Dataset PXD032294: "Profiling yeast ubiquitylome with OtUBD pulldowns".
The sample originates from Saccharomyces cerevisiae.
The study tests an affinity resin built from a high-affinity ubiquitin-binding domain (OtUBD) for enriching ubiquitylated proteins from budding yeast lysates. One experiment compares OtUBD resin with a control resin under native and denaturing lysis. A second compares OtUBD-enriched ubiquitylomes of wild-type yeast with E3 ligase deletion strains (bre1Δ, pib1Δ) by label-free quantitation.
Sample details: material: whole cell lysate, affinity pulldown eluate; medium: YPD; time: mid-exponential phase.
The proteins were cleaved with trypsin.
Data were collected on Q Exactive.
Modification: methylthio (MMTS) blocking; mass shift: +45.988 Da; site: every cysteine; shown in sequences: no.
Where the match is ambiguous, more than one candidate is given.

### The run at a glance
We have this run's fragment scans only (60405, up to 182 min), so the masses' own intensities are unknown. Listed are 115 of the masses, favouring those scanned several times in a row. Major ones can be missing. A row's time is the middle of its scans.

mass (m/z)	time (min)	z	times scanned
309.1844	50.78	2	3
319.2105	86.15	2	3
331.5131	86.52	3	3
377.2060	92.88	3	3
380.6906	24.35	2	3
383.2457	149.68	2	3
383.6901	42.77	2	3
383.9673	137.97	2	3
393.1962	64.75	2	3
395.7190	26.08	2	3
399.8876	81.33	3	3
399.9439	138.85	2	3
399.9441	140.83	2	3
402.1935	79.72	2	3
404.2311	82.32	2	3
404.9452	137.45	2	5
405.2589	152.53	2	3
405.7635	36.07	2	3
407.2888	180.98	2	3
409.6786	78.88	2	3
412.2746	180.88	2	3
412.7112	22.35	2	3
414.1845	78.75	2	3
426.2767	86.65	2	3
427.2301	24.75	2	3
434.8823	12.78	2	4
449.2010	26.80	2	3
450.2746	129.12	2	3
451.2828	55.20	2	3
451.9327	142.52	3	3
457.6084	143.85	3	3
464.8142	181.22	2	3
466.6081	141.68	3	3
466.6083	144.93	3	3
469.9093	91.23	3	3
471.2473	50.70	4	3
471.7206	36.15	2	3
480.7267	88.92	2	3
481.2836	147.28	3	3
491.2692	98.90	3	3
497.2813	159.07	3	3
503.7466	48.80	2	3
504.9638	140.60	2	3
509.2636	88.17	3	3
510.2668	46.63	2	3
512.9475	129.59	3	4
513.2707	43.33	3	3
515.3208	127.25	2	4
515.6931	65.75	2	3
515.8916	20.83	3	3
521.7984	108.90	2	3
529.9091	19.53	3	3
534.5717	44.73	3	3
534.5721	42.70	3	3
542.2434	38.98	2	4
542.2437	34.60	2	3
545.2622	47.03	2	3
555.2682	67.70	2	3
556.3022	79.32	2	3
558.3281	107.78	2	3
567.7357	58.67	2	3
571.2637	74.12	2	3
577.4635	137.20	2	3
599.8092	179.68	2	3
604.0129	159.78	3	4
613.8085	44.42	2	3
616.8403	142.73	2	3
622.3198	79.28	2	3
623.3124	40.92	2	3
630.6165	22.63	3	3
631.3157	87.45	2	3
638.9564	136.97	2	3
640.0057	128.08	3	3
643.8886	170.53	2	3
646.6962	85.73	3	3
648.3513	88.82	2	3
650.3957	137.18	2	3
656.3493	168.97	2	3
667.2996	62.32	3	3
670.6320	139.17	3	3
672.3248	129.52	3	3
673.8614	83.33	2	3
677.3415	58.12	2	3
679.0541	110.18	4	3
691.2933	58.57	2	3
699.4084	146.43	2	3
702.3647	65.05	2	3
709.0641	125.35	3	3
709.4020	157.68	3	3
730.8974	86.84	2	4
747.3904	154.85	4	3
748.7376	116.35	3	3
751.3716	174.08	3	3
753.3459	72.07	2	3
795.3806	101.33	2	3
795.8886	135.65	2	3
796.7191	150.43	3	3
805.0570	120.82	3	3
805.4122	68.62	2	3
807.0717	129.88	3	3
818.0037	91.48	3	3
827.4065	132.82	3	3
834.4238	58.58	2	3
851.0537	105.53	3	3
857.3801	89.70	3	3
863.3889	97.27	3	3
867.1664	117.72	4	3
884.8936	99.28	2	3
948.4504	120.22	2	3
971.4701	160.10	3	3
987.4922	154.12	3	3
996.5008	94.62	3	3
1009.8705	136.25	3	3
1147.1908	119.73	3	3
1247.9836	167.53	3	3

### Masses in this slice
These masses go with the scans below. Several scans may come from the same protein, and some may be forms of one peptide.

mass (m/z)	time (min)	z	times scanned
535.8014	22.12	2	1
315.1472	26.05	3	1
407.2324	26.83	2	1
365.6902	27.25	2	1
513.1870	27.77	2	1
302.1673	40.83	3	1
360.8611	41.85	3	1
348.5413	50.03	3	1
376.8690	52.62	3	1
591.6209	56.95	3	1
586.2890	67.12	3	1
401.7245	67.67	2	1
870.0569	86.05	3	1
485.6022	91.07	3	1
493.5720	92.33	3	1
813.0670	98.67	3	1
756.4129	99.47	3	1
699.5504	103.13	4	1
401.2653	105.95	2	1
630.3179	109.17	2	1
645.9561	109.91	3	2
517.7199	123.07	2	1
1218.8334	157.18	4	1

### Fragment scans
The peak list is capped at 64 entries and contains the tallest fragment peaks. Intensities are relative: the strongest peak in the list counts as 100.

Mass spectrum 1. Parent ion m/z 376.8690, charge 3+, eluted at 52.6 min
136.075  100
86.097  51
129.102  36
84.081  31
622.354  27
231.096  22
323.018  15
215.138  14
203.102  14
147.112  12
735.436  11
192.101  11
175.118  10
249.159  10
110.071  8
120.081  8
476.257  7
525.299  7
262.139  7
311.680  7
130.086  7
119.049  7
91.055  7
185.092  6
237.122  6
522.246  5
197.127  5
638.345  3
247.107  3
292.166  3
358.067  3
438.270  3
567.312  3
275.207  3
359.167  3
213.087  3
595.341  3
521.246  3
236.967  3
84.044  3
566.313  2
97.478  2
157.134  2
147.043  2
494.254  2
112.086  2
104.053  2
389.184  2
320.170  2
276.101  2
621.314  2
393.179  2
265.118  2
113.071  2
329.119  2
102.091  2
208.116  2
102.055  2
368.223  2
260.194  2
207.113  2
Top candidate: YTELPSYKK
Match probability: 0.99
Peak assignments: 147.112 = y1, 275.207 = y2, 438.270 = y3, 525.299 = y4, 622.354 = y5, 311.680 = y5^2, 735.436 = y6, 368.223 = y6^2, 265.118 = b2, 129.102 = y1-H2O, 130.086 = y1-NH3, 247.107 = b2-H2O, 237.122 = a2, 185.092 = int PS, 203.102 = int TE-CO, 213.087 = int TE-H2O, 231.096 = int TE, 292.166 = int YK, 84.044 = imm. E-H2O, 84.081 = imm. K-NH3, 86.097 = imm. L/I, 102.055 = imm. E, 136.075 = imm. Y

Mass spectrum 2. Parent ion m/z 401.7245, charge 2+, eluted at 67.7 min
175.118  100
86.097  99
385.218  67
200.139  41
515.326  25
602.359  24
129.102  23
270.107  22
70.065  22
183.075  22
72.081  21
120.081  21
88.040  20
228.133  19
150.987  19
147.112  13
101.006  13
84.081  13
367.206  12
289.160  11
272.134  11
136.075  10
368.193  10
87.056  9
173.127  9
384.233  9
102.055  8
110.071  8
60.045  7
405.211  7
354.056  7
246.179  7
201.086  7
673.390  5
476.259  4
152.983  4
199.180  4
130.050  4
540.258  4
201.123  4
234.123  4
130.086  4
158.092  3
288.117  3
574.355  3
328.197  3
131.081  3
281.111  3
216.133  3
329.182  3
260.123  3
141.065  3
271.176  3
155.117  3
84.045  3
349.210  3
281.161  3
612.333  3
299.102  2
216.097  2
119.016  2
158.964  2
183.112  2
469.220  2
Top candidate: [Acetyl]-SASLINR
Match probability: 0.99
Peak assignments: 175.118 = y1, 289.160 = y2, 515.326 = y4, 602.359 = y5, 673.390 = y6, 130.050 = b1, 201.086 = b2, 288.117 = b3, 158.092 = y1-NH3, 272.134 = y2-NH3, 384.233 = y3-H2O, 385.218 = y3-NH3, 328.197 = y6-H2O^2, 183.075 = b2-H2O, 270.107 = b3-H2O, 102.055 = a1, 260.123 = a3, 173.127 = int SL-CO, 183.112 = int SL-H2O, 200.139 = int IN-CO, 201.123 = int SL, 228.133 = int IN, 60.045 = imm. S, 86.097 = imm. L/I, 87.056 = imm. N

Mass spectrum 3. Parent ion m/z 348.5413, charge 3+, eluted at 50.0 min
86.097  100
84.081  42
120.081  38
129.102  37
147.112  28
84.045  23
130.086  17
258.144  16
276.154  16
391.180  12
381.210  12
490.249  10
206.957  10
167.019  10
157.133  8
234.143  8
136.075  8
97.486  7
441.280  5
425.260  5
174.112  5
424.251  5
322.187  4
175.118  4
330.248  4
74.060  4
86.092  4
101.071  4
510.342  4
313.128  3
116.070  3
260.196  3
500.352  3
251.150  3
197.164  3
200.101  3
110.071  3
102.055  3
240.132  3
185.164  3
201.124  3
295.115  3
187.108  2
Top candidate: KIAQLVDEK
Match probability: 0.99
Peak assignments: 147.112 = y1, 74.060 = y1^2, 276.154 = y2, 391.180 = y3, 490.249 = y4, 441.280 = b4, 129.102 = y1-H2O, 130.086 = y1-NH3, 258.144 = y2-H2O, 424.251 = b4-NH3, 200.101 = int AQ, 84.045 = imm. E-H2O, 84.081 = imm. K-NH3, 86.097 = imm. L/I, 101.071 = imm. Q, 102.055 = imm. E

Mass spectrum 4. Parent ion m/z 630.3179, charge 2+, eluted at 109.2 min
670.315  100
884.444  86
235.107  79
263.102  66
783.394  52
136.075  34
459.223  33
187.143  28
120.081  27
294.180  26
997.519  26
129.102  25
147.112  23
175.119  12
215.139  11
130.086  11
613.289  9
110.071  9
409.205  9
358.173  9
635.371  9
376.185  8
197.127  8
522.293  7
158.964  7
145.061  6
Top candidate: DFITLGSSTYR
Match probability: 0.99
Peak assignments: 175.119 = y1, 613.289 = y5, 670.315 = y6, 783.394 = y7, 884.444 = y8, 997.519 = y9, 263.102 = b2, 376.185 = b3, 358.173 = b3-H2O, 459.223 = b4-H2O, 235.107 = a2, 145.061 = int GS, 187.143 = int IT-CO, 197.127 = int IT-H2O, 215.139 = int IT, 120.081 = imm. F, 136.075 = imm. Y

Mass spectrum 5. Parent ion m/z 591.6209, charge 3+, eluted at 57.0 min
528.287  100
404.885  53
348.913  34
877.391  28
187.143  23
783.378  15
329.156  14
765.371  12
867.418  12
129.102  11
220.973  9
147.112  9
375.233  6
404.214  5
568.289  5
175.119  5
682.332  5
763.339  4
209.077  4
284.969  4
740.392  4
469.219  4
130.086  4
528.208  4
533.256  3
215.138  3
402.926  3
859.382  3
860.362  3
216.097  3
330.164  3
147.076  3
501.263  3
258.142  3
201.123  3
Top candidate: M[Oxidation]AHIVNTINTEEGAEK
Match probability: 0.99
Peak assignments: 147.112 = y1, 404.214 = y4, 533.256 = y5, 763.339 = y7, 877.391 = y8, 469.219 = b4, 568.289 = b5, 682.332 = b6, 783.378 = b7, 129.102 = y1-H2O, 130.086 = y1-NH3, 258.142 = y2-H2O, 330.164 = y3-NH3, 859.382 = y8-H2O, 860.362 = y8-NH3, 765.371 = b7-H2O

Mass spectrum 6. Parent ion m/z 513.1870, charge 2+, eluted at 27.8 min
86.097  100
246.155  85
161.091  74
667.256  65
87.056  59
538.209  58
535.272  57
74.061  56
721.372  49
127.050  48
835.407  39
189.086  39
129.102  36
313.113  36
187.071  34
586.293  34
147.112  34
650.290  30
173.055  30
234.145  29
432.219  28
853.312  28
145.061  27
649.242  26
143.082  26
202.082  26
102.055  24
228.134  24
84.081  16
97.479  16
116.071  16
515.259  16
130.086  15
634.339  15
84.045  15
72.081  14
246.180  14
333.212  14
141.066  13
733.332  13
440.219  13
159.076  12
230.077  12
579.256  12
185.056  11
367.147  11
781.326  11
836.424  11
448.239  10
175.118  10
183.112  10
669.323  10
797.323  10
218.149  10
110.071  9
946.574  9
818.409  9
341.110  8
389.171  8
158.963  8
Top candidate: GDGEEGNCAK
Match probability: 0.99
Peak assignments: 147.112 = y1, 218.149 = y2, 367.147 = y3, 538.209 = y5, 667.256 = y6, 853.312 = y8, 173.055 = b2, 230.077 = b3, 129.102 = y1-H2O, 130.086 = y1-NH3, 649.242 = y6-H2O, 341.110 = b4-H2O, 145.061 = a2, 202.082 = a3, 84.045 = imm. E-H2O, 84.081 = imm. K-NH3, 87.056 = imm. N, 102.055 = imm. E
Probable second peptide in the scan: TSNSVSDVSK (2+), giving 189.086 = b2, 234.145 = y2, 333.212 = y3, 448.239 = y4, 535.272 = y5, 634.339 = y6, 721.372 = y7

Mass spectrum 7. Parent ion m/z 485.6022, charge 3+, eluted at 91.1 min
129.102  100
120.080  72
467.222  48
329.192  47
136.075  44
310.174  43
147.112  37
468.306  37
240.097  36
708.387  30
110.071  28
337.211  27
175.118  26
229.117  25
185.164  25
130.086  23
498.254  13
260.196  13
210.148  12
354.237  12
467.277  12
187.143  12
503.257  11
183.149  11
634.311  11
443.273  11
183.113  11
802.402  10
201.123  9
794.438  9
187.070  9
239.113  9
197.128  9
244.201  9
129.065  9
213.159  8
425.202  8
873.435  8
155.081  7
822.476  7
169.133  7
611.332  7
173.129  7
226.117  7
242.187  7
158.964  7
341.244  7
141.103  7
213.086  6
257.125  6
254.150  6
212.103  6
Top candidate: IKNYDLPITSYK
Match probability: 0.99
Peak assignments: 147.112 = y1, 310.174 = y2, 498.254 = y4, 611.332 = y5, 708.387 = y6, 242.187 = b2, 634.311 = b5, 129.102 = y1-H2O, 130.086 = y1-NH3, 136.075 = imm. Y

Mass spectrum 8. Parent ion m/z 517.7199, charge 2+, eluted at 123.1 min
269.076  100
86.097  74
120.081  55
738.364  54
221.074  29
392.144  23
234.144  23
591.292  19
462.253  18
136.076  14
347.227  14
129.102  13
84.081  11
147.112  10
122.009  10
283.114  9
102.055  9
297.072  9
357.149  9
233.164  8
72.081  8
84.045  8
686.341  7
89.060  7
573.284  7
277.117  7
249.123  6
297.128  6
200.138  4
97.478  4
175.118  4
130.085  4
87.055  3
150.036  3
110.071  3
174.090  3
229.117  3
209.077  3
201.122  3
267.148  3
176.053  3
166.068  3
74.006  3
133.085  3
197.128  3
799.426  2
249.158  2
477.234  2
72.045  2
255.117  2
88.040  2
Top candidate: CFFEDLSK
Match probability: 0.99
Peak assignments: 147.112 = y1, 234.144 = y2, 347.227 = y3, 462.253 = y4, 591.292 = y5, 738.364 = y6, 297.072 = b2, 129.102 = y1-H2O, 130.085 = y1-NH3, 573.284 = y5-H2O, 122.009 = a1, 269.076 = a2, 201.122 = int LS, 229.117 = int DL, 249.123 = int FE-CO, 277.117 = int FE, 392.144 = int FED, 84.045 = imm. E-H2O, 84.081 = imm. K-NH3, 86.097 = imm. L/I, 88.040 = imm. D, 102.055 = imm. E, 120.081 = imm. F

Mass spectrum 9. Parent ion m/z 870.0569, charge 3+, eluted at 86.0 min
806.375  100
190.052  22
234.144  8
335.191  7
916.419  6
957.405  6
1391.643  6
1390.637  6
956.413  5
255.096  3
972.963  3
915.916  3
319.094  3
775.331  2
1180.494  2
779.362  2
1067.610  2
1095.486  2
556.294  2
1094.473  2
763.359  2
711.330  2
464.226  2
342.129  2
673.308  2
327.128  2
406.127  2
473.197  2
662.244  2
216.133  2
Top candidate: MESQQLSNYPHISHGSACASVTSK
Match probability: 0.60
Peak assignments: 234.144 = y2, 335.191 = y3, 956.413 = y10, 1180.494 = y12, 216.133 = y2-H2O

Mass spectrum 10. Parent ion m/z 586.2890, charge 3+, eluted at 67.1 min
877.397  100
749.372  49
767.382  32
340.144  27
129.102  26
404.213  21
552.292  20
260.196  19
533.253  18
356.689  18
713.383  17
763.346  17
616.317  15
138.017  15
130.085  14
Relative to scan 5, this peptide measures about 16.00 Da lighter. Recurring here: that scan's y4, y5, y7 and y8. Shifted by that mass: that scan's b5 to 552.292, b7 to 767.382.
Top candidate: MAHIVNTINTEEGAEK
Match probability: 0.90
Peak assignments: 404.213 = y4, 533.253 = y5, 763.346 = y7, 877.397 = y8, 340.144 = b3, 552.292 = b5, 767.382 = b7, 129.102 = y1-H2O, 130.085 = y1-NH3, 749.372 = b7-H2O

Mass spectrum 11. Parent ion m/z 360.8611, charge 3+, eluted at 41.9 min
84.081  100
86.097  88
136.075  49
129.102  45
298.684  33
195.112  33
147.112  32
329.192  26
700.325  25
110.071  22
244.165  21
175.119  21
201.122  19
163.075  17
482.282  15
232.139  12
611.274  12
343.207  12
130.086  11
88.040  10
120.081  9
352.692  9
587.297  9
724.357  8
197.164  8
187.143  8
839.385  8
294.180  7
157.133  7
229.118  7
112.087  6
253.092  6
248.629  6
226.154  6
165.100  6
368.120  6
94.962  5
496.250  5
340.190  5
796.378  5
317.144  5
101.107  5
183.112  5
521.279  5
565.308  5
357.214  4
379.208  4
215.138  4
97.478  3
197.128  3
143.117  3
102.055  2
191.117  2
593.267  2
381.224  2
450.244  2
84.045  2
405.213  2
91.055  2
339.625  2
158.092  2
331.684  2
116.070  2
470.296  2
Top candidate: KLDLDDHPK
Match probability: 0.99
Peak assignments: 147.112 = y1, 244.165 = y2, 381.224 = y3, 191.117 = y3^2, 496.250 = y4, 248.629 = y4^2, 611.274 = y5, 724.357 = y6, 839.385 = y7, 357.214 = b3, 470.296 = b4, 129.102 = y1-H2O, 130.086 = y1-NH3, 226.154 = y2-H2O, 593.267 = y5-H2O, 101.107 = a1, 368.120 = int DDH, 84.081 = imm. K-NH3, 86.097 = imm. L/I, 88.040 = imm. D, 110.071 = imm. H

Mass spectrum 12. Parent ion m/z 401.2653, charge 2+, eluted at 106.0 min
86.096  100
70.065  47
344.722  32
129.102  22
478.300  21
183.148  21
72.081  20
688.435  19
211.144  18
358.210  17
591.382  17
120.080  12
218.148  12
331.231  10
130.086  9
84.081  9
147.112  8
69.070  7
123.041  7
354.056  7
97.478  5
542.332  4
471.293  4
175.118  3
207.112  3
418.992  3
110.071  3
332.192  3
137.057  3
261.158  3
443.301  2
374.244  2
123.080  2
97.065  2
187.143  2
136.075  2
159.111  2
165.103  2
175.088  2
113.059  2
Top candidate: IPLFIAK
Match probability: 0.99
Peak assignments: 147.112 = y1, 218.148 = y2, 331.231 = y3, 478.300 = y4, 591.382 = y5, 688.435 = y6, 344.722 = y6^2, 211.144 = b2, 471.293 = b4, 129.102 = y1-H2O, 130.086 = y1-NH3, 183.148 = a2, 443.301 = a4, 261.158 = int LF, 332.192 = int FIA, 358.210 = int PLF, 374.244 = int LFI, 542.332 = int PLFIA, 70.065 = imm. P, 84.081 = imm. K-NH3, 86.096 = imm. L/I, 120.080 = imm. F

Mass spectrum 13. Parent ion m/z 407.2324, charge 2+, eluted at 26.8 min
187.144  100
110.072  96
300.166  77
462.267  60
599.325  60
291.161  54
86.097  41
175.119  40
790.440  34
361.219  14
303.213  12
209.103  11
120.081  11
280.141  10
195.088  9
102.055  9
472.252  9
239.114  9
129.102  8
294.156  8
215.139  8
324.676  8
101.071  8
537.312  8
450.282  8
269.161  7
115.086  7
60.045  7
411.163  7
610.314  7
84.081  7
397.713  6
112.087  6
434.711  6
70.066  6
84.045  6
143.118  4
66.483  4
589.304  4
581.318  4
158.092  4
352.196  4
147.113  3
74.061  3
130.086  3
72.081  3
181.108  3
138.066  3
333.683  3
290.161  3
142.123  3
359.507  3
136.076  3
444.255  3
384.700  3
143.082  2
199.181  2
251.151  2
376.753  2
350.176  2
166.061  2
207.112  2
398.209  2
Top candidate: TIHTSVR
Match probability: 0.90
Peak assignments: 175.119 = y1, 361.219 = y3, 462.267 = y4, 599.325 = y5, 300.166 = y5^2, 215.139 = b2, 352.196 = b3, 158.092 = y1-NH3, 444.255 = y4-H2O, 581.318 = y5-H2O, 291.161 = y5-H2O^2, 74.061 = a1, 187.144 = a2, 239.114 = int HT, 251.151 = int IH, 60.045 = imm. S, 72.081 = imm. V, 86.097 = imm. L/I, 110.072 = imm. H, 112.087 = imm. R-NH3

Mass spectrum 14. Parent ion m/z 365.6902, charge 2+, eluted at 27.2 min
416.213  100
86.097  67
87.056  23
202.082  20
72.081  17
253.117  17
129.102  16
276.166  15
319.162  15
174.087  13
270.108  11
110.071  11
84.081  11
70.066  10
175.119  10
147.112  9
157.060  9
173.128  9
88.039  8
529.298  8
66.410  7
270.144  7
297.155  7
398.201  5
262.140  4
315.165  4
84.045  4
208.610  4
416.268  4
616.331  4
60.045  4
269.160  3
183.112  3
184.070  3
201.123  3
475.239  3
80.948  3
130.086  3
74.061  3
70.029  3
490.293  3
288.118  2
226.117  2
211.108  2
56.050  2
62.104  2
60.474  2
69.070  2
Top candidate: NSIPGDK
Match probability: 0.99
Peak assignments: 147.112 = y1, 262.140 = y2, 319.162 = y3, 416.213 = y4, 208.610 = y4^2, 529.298 = y5, 616.331 = y6, 202.082 = b2, 315.165 = b3, 129.102 = y1-H2O, 130.086 = y1-NH3, 398.201 = y4-H2O, 184.070 = b2-H2O, 297.155 = b3-H2O, 87.056 = a1, 174.087 = a2, 173.128 = int SI-CO, 183.112 = int SI-H2O, 201.123 = int SI, 270.108 = int PGD, 60.045 = imm. S, 70.066 = imm. P, 84.081 = imm. K-NH3, 86.097 = imm. L/I, 88.039 = imm. D

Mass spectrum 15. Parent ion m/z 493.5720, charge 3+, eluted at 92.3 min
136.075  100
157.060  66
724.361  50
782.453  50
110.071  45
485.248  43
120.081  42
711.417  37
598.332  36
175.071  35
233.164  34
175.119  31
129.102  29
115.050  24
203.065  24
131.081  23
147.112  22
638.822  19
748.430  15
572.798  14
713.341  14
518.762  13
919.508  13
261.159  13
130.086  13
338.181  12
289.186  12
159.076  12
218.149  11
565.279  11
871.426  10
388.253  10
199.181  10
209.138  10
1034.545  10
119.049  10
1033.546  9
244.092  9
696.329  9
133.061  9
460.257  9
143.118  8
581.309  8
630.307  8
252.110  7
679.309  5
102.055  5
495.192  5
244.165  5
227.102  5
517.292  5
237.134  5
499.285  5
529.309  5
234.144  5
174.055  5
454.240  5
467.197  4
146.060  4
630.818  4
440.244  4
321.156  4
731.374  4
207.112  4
Top candidate: no peptide assigned

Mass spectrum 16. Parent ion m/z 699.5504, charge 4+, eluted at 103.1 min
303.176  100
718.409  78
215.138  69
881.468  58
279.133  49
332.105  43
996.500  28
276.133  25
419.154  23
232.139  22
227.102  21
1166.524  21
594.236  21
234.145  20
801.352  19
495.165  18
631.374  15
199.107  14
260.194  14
Top candidate: TDDYVPEYTETANEHDLGYYDQR via the M+1 peak
Match probability: 0.90
Peak assignments: 303.176 = y2, 801.352 = y6, 1166.524 = y9, 332.105 = b3, 495.165 = b4, 594.236 = b5

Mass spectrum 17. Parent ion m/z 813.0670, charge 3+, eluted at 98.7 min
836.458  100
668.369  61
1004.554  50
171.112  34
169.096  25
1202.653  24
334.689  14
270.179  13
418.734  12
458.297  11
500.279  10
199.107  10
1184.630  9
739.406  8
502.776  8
Top candidate: AVVEGFDETSAEPTPAPAPAPVER
Match probability: 0.90
Peak assignments: 500.279 = y4, 668.369 = y6, 334.689 = y6^2, 739.406 = y7, 836.458 = y8, 418.734 = y8^2, 1004.554 = y10, 502.776 = y10^2, 1202.653 = y12, 171.112 = b2, 270.179 = b3, 1184.630 = y12-H2O, 169.096 = int PA, 199.107 = int PT

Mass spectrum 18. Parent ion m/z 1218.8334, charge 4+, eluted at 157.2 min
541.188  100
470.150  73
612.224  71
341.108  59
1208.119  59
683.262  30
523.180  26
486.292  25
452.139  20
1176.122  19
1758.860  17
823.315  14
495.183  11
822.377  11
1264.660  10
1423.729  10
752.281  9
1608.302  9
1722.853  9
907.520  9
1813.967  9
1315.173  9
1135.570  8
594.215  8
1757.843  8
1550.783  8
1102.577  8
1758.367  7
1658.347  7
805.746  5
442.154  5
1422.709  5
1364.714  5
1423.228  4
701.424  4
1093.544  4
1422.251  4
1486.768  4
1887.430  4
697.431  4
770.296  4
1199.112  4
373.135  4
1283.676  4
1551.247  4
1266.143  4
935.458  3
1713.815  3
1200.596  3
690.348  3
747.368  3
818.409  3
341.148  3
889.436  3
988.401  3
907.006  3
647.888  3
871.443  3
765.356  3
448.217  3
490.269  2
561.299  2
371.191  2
Top candidate: no confident match

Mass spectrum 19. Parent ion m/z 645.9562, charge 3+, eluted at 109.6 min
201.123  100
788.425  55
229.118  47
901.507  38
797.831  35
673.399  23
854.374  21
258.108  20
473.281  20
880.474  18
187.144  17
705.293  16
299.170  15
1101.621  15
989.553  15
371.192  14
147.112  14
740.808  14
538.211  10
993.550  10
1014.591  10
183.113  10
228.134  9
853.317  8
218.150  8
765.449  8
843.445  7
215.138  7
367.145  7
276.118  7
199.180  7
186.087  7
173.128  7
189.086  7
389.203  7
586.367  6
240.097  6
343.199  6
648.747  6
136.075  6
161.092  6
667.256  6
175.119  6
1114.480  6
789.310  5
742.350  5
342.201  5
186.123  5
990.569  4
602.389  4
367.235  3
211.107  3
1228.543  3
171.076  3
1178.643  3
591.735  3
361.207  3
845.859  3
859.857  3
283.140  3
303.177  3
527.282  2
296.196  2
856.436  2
Against scan 6, this peptide measures about 910.49 Da heavier. The peaks in common include scan 6's y1, y2, y3, y5, y6 and y8.
Top candidate: DLLNALDRGDGEEGNCAK
Match probability: 0.99
Peak assignments: 147.112 = y1, 218.150 = y2, 367.145 = y3, 538.211 = y5, 667.256 = y6, 853.317 = y8, 648.747 = y12^2, 705.293 = y13^2, 740.808 = y14^2, 797.831 = y15^2, 854.374 = y16^2, 229.118 = b2, 342.201 = b3, 527.282 = b5, 859.857 = b16^2, 789.310 = y15-NH3^2, 845.859 = y16-NH3^2, 211.107 = b2-H2O, 201.123 = a2, 186.087 = int NA, 228.134 = int LN, 299.170 = int LNA

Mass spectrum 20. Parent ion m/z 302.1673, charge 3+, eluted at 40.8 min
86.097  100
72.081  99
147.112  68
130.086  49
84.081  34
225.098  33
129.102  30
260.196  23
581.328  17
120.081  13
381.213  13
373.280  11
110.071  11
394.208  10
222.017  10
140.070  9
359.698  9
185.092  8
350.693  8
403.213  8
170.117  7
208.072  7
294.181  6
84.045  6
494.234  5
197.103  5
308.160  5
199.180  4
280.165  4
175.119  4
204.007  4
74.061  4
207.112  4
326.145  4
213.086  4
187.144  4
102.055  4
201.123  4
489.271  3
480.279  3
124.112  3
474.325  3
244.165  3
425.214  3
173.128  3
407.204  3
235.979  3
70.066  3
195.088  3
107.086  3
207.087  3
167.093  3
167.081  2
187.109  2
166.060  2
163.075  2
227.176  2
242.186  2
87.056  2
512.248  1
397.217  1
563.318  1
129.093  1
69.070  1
Top candidate: VSHTVSFK
Match probability: 0.99
Peak assignments: 147.112 = y1, 74.061 = y1^2, 294.181 = y2, 381.213 = y3, 480.279 = y4, 581.328 = y5, 359.698 = y6^2, 403.213 = y7^2, 187.109 = b2, 425.214 = b4, 129.102 = y1-H2O, 130.086 = y1-NH3, 563.318 = y5-H2O, 350.693 = y6-H2O^2, 394.208 = y7-H2O^2, 407.204 = b4-H2O, 397.217 = a4, 173.128 = int TV-CO, 197.103 = int SH-CO, 201.123 = int TV, 207.087 = int SH-H2O, 225.098 = int SH, 326.145 = int SHT, 72.081 = imm. V, 84.081 = imm. K-NH3, 110.071 = imm. H, 120.081 = imm. F

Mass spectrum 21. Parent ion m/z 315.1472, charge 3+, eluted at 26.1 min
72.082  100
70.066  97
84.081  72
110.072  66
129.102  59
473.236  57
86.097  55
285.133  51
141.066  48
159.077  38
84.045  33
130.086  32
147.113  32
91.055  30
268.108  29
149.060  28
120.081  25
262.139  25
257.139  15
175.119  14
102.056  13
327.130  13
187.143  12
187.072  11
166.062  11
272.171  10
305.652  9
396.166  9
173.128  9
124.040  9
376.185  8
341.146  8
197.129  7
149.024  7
Top candidate: GEFHPNDK
Match probability: 0.99
Peak assignments: 147.113 = y1, 262.139 = y2, 376.185 = y3, 473.236 = y4, 305.652 = y5^2, 187.072 = b2, 129.102 = y1-H2O, 130.086 = y1-NH3, 159.077 = a2, 327.130 = int PND, 70.066 = imm. P, 84.045 = imm. E-H2O, 84.081 = imm. K-NH3, 102.056 = imm. E, 110.072 = imm. H, 120.081 = imm. F

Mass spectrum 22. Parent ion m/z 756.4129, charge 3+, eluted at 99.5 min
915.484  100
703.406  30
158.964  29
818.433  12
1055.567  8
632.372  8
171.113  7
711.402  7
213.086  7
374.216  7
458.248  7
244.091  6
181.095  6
Top candidate: VASSSPLKPTSPTVPDASVASLR
Match probability: 0.90
Peak assignments: 632.372 = y6, 703.406 = y7, 818.433 = y8, 915.484 = y9, 458.248 = y9^2, 171.113 = b2, 1055.567 = b11, 213.086 = int PD

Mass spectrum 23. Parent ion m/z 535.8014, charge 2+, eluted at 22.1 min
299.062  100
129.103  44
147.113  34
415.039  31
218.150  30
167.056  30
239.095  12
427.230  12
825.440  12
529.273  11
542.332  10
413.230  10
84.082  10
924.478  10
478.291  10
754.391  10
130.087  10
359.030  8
Top candidate: DRKEPQVAK
Match probability: 0.99
Peak assignments: 147.113 = y1, 218.150 = y2, 542.332 = y5, 478.291 = y8^2, 529.273 = b4, 754.391 = b6, 427.230 = b7^2, 924.478 = b8, 129.103 = y1-H2O, 130.087 = y1-NH3, 84.082 = imm. K-NH3

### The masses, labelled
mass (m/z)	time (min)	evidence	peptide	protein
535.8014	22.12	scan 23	DRKEPQVAK	VMA1
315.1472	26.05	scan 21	GEFHPNDK	RCR1
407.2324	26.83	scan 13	TIHTSVR	VMA1
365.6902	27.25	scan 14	NSIPGDK	SHM2
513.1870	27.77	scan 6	GDGEEGNCAK	ATO3
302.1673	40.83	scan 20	VSHTVSFK	GLN4
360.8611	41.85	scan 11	KLDLDDHPK	NOP14
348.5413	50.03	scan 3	KIAQLVDEK	GLN4
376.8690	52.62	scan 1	YTELPSYKK	PSG1
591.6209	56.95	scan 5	M[Oxidation]AHIVNTINTEEGAEK	NOP14
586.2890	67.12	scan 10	MAHIVNTINTEEGAEK	NOP14
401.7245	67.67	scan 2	[Acetyl]-SASLINR	PIN3
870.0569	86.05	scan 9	MESQQLSNYPHISHGSACASVTSK (uncertain)	TY1B-PR2 (or a close relative), if the peptide is right
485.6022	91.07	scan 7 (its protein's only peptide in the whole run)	IKNYDLPITSYK	STE13 (rests on one peptide)
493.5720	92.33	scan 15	not assigned	-
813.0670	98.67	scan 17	AVVEGFDETSAEPTPAPAPAPVER	FUN30
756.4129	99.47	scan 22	VASSSPLKPTSPTVPDASVASLR	FUN30
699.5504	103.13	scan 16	TDDYVPEYTETANEHDLGYYDQR via the M+1 peak	RCR1
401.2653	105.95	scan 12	IPLFIAK	RTS1
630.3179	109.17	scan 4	DFITLGSSTYR	ATO3
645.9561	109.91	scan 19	DLLNALDRGDGEEGNCAK	ATO3
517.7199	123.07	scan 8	CFFEDLSK	EMP24
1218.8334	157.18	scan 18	not assigned	-

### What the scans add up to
- Scans 3 and 20: 2 peptides of Glutamine--tRNA ligase (GLN4, P13188). These scans cover residues 500-508 and 644-651 of its 809 residues.
- Scans 4, 6 and 19: 3 peptides of Ammonia transport outward protein 3 (ATO3, Q12359). These scans cover residues 48-58 and 61-78 of its 275 residues.
- Scans 5, 10 and 11: 2 peptides of Nucleolar complex protein 14 (NOP14, Q99207). These scans cover residues 393-401 and 781-796 of its 810 residues.
- Scans 13 and 23: 2 peptides of V-type proton ATPase catalytic subunit A (VMA1, P17255). These scans cover residues 537-545 and 624-630 of its 1071 residues.
- Scans 16 and 21: 2 peptides of Protein RCR1 (RCR1, P38212). These scans cover residues 100-130 of its 213 residues.
- Scans 17 and 22: 2 peptides of ATP-dependent helicase FUN30 (FUN30, P31380). These scans cover residues 24-46 and 442-465 of its 1131 residues.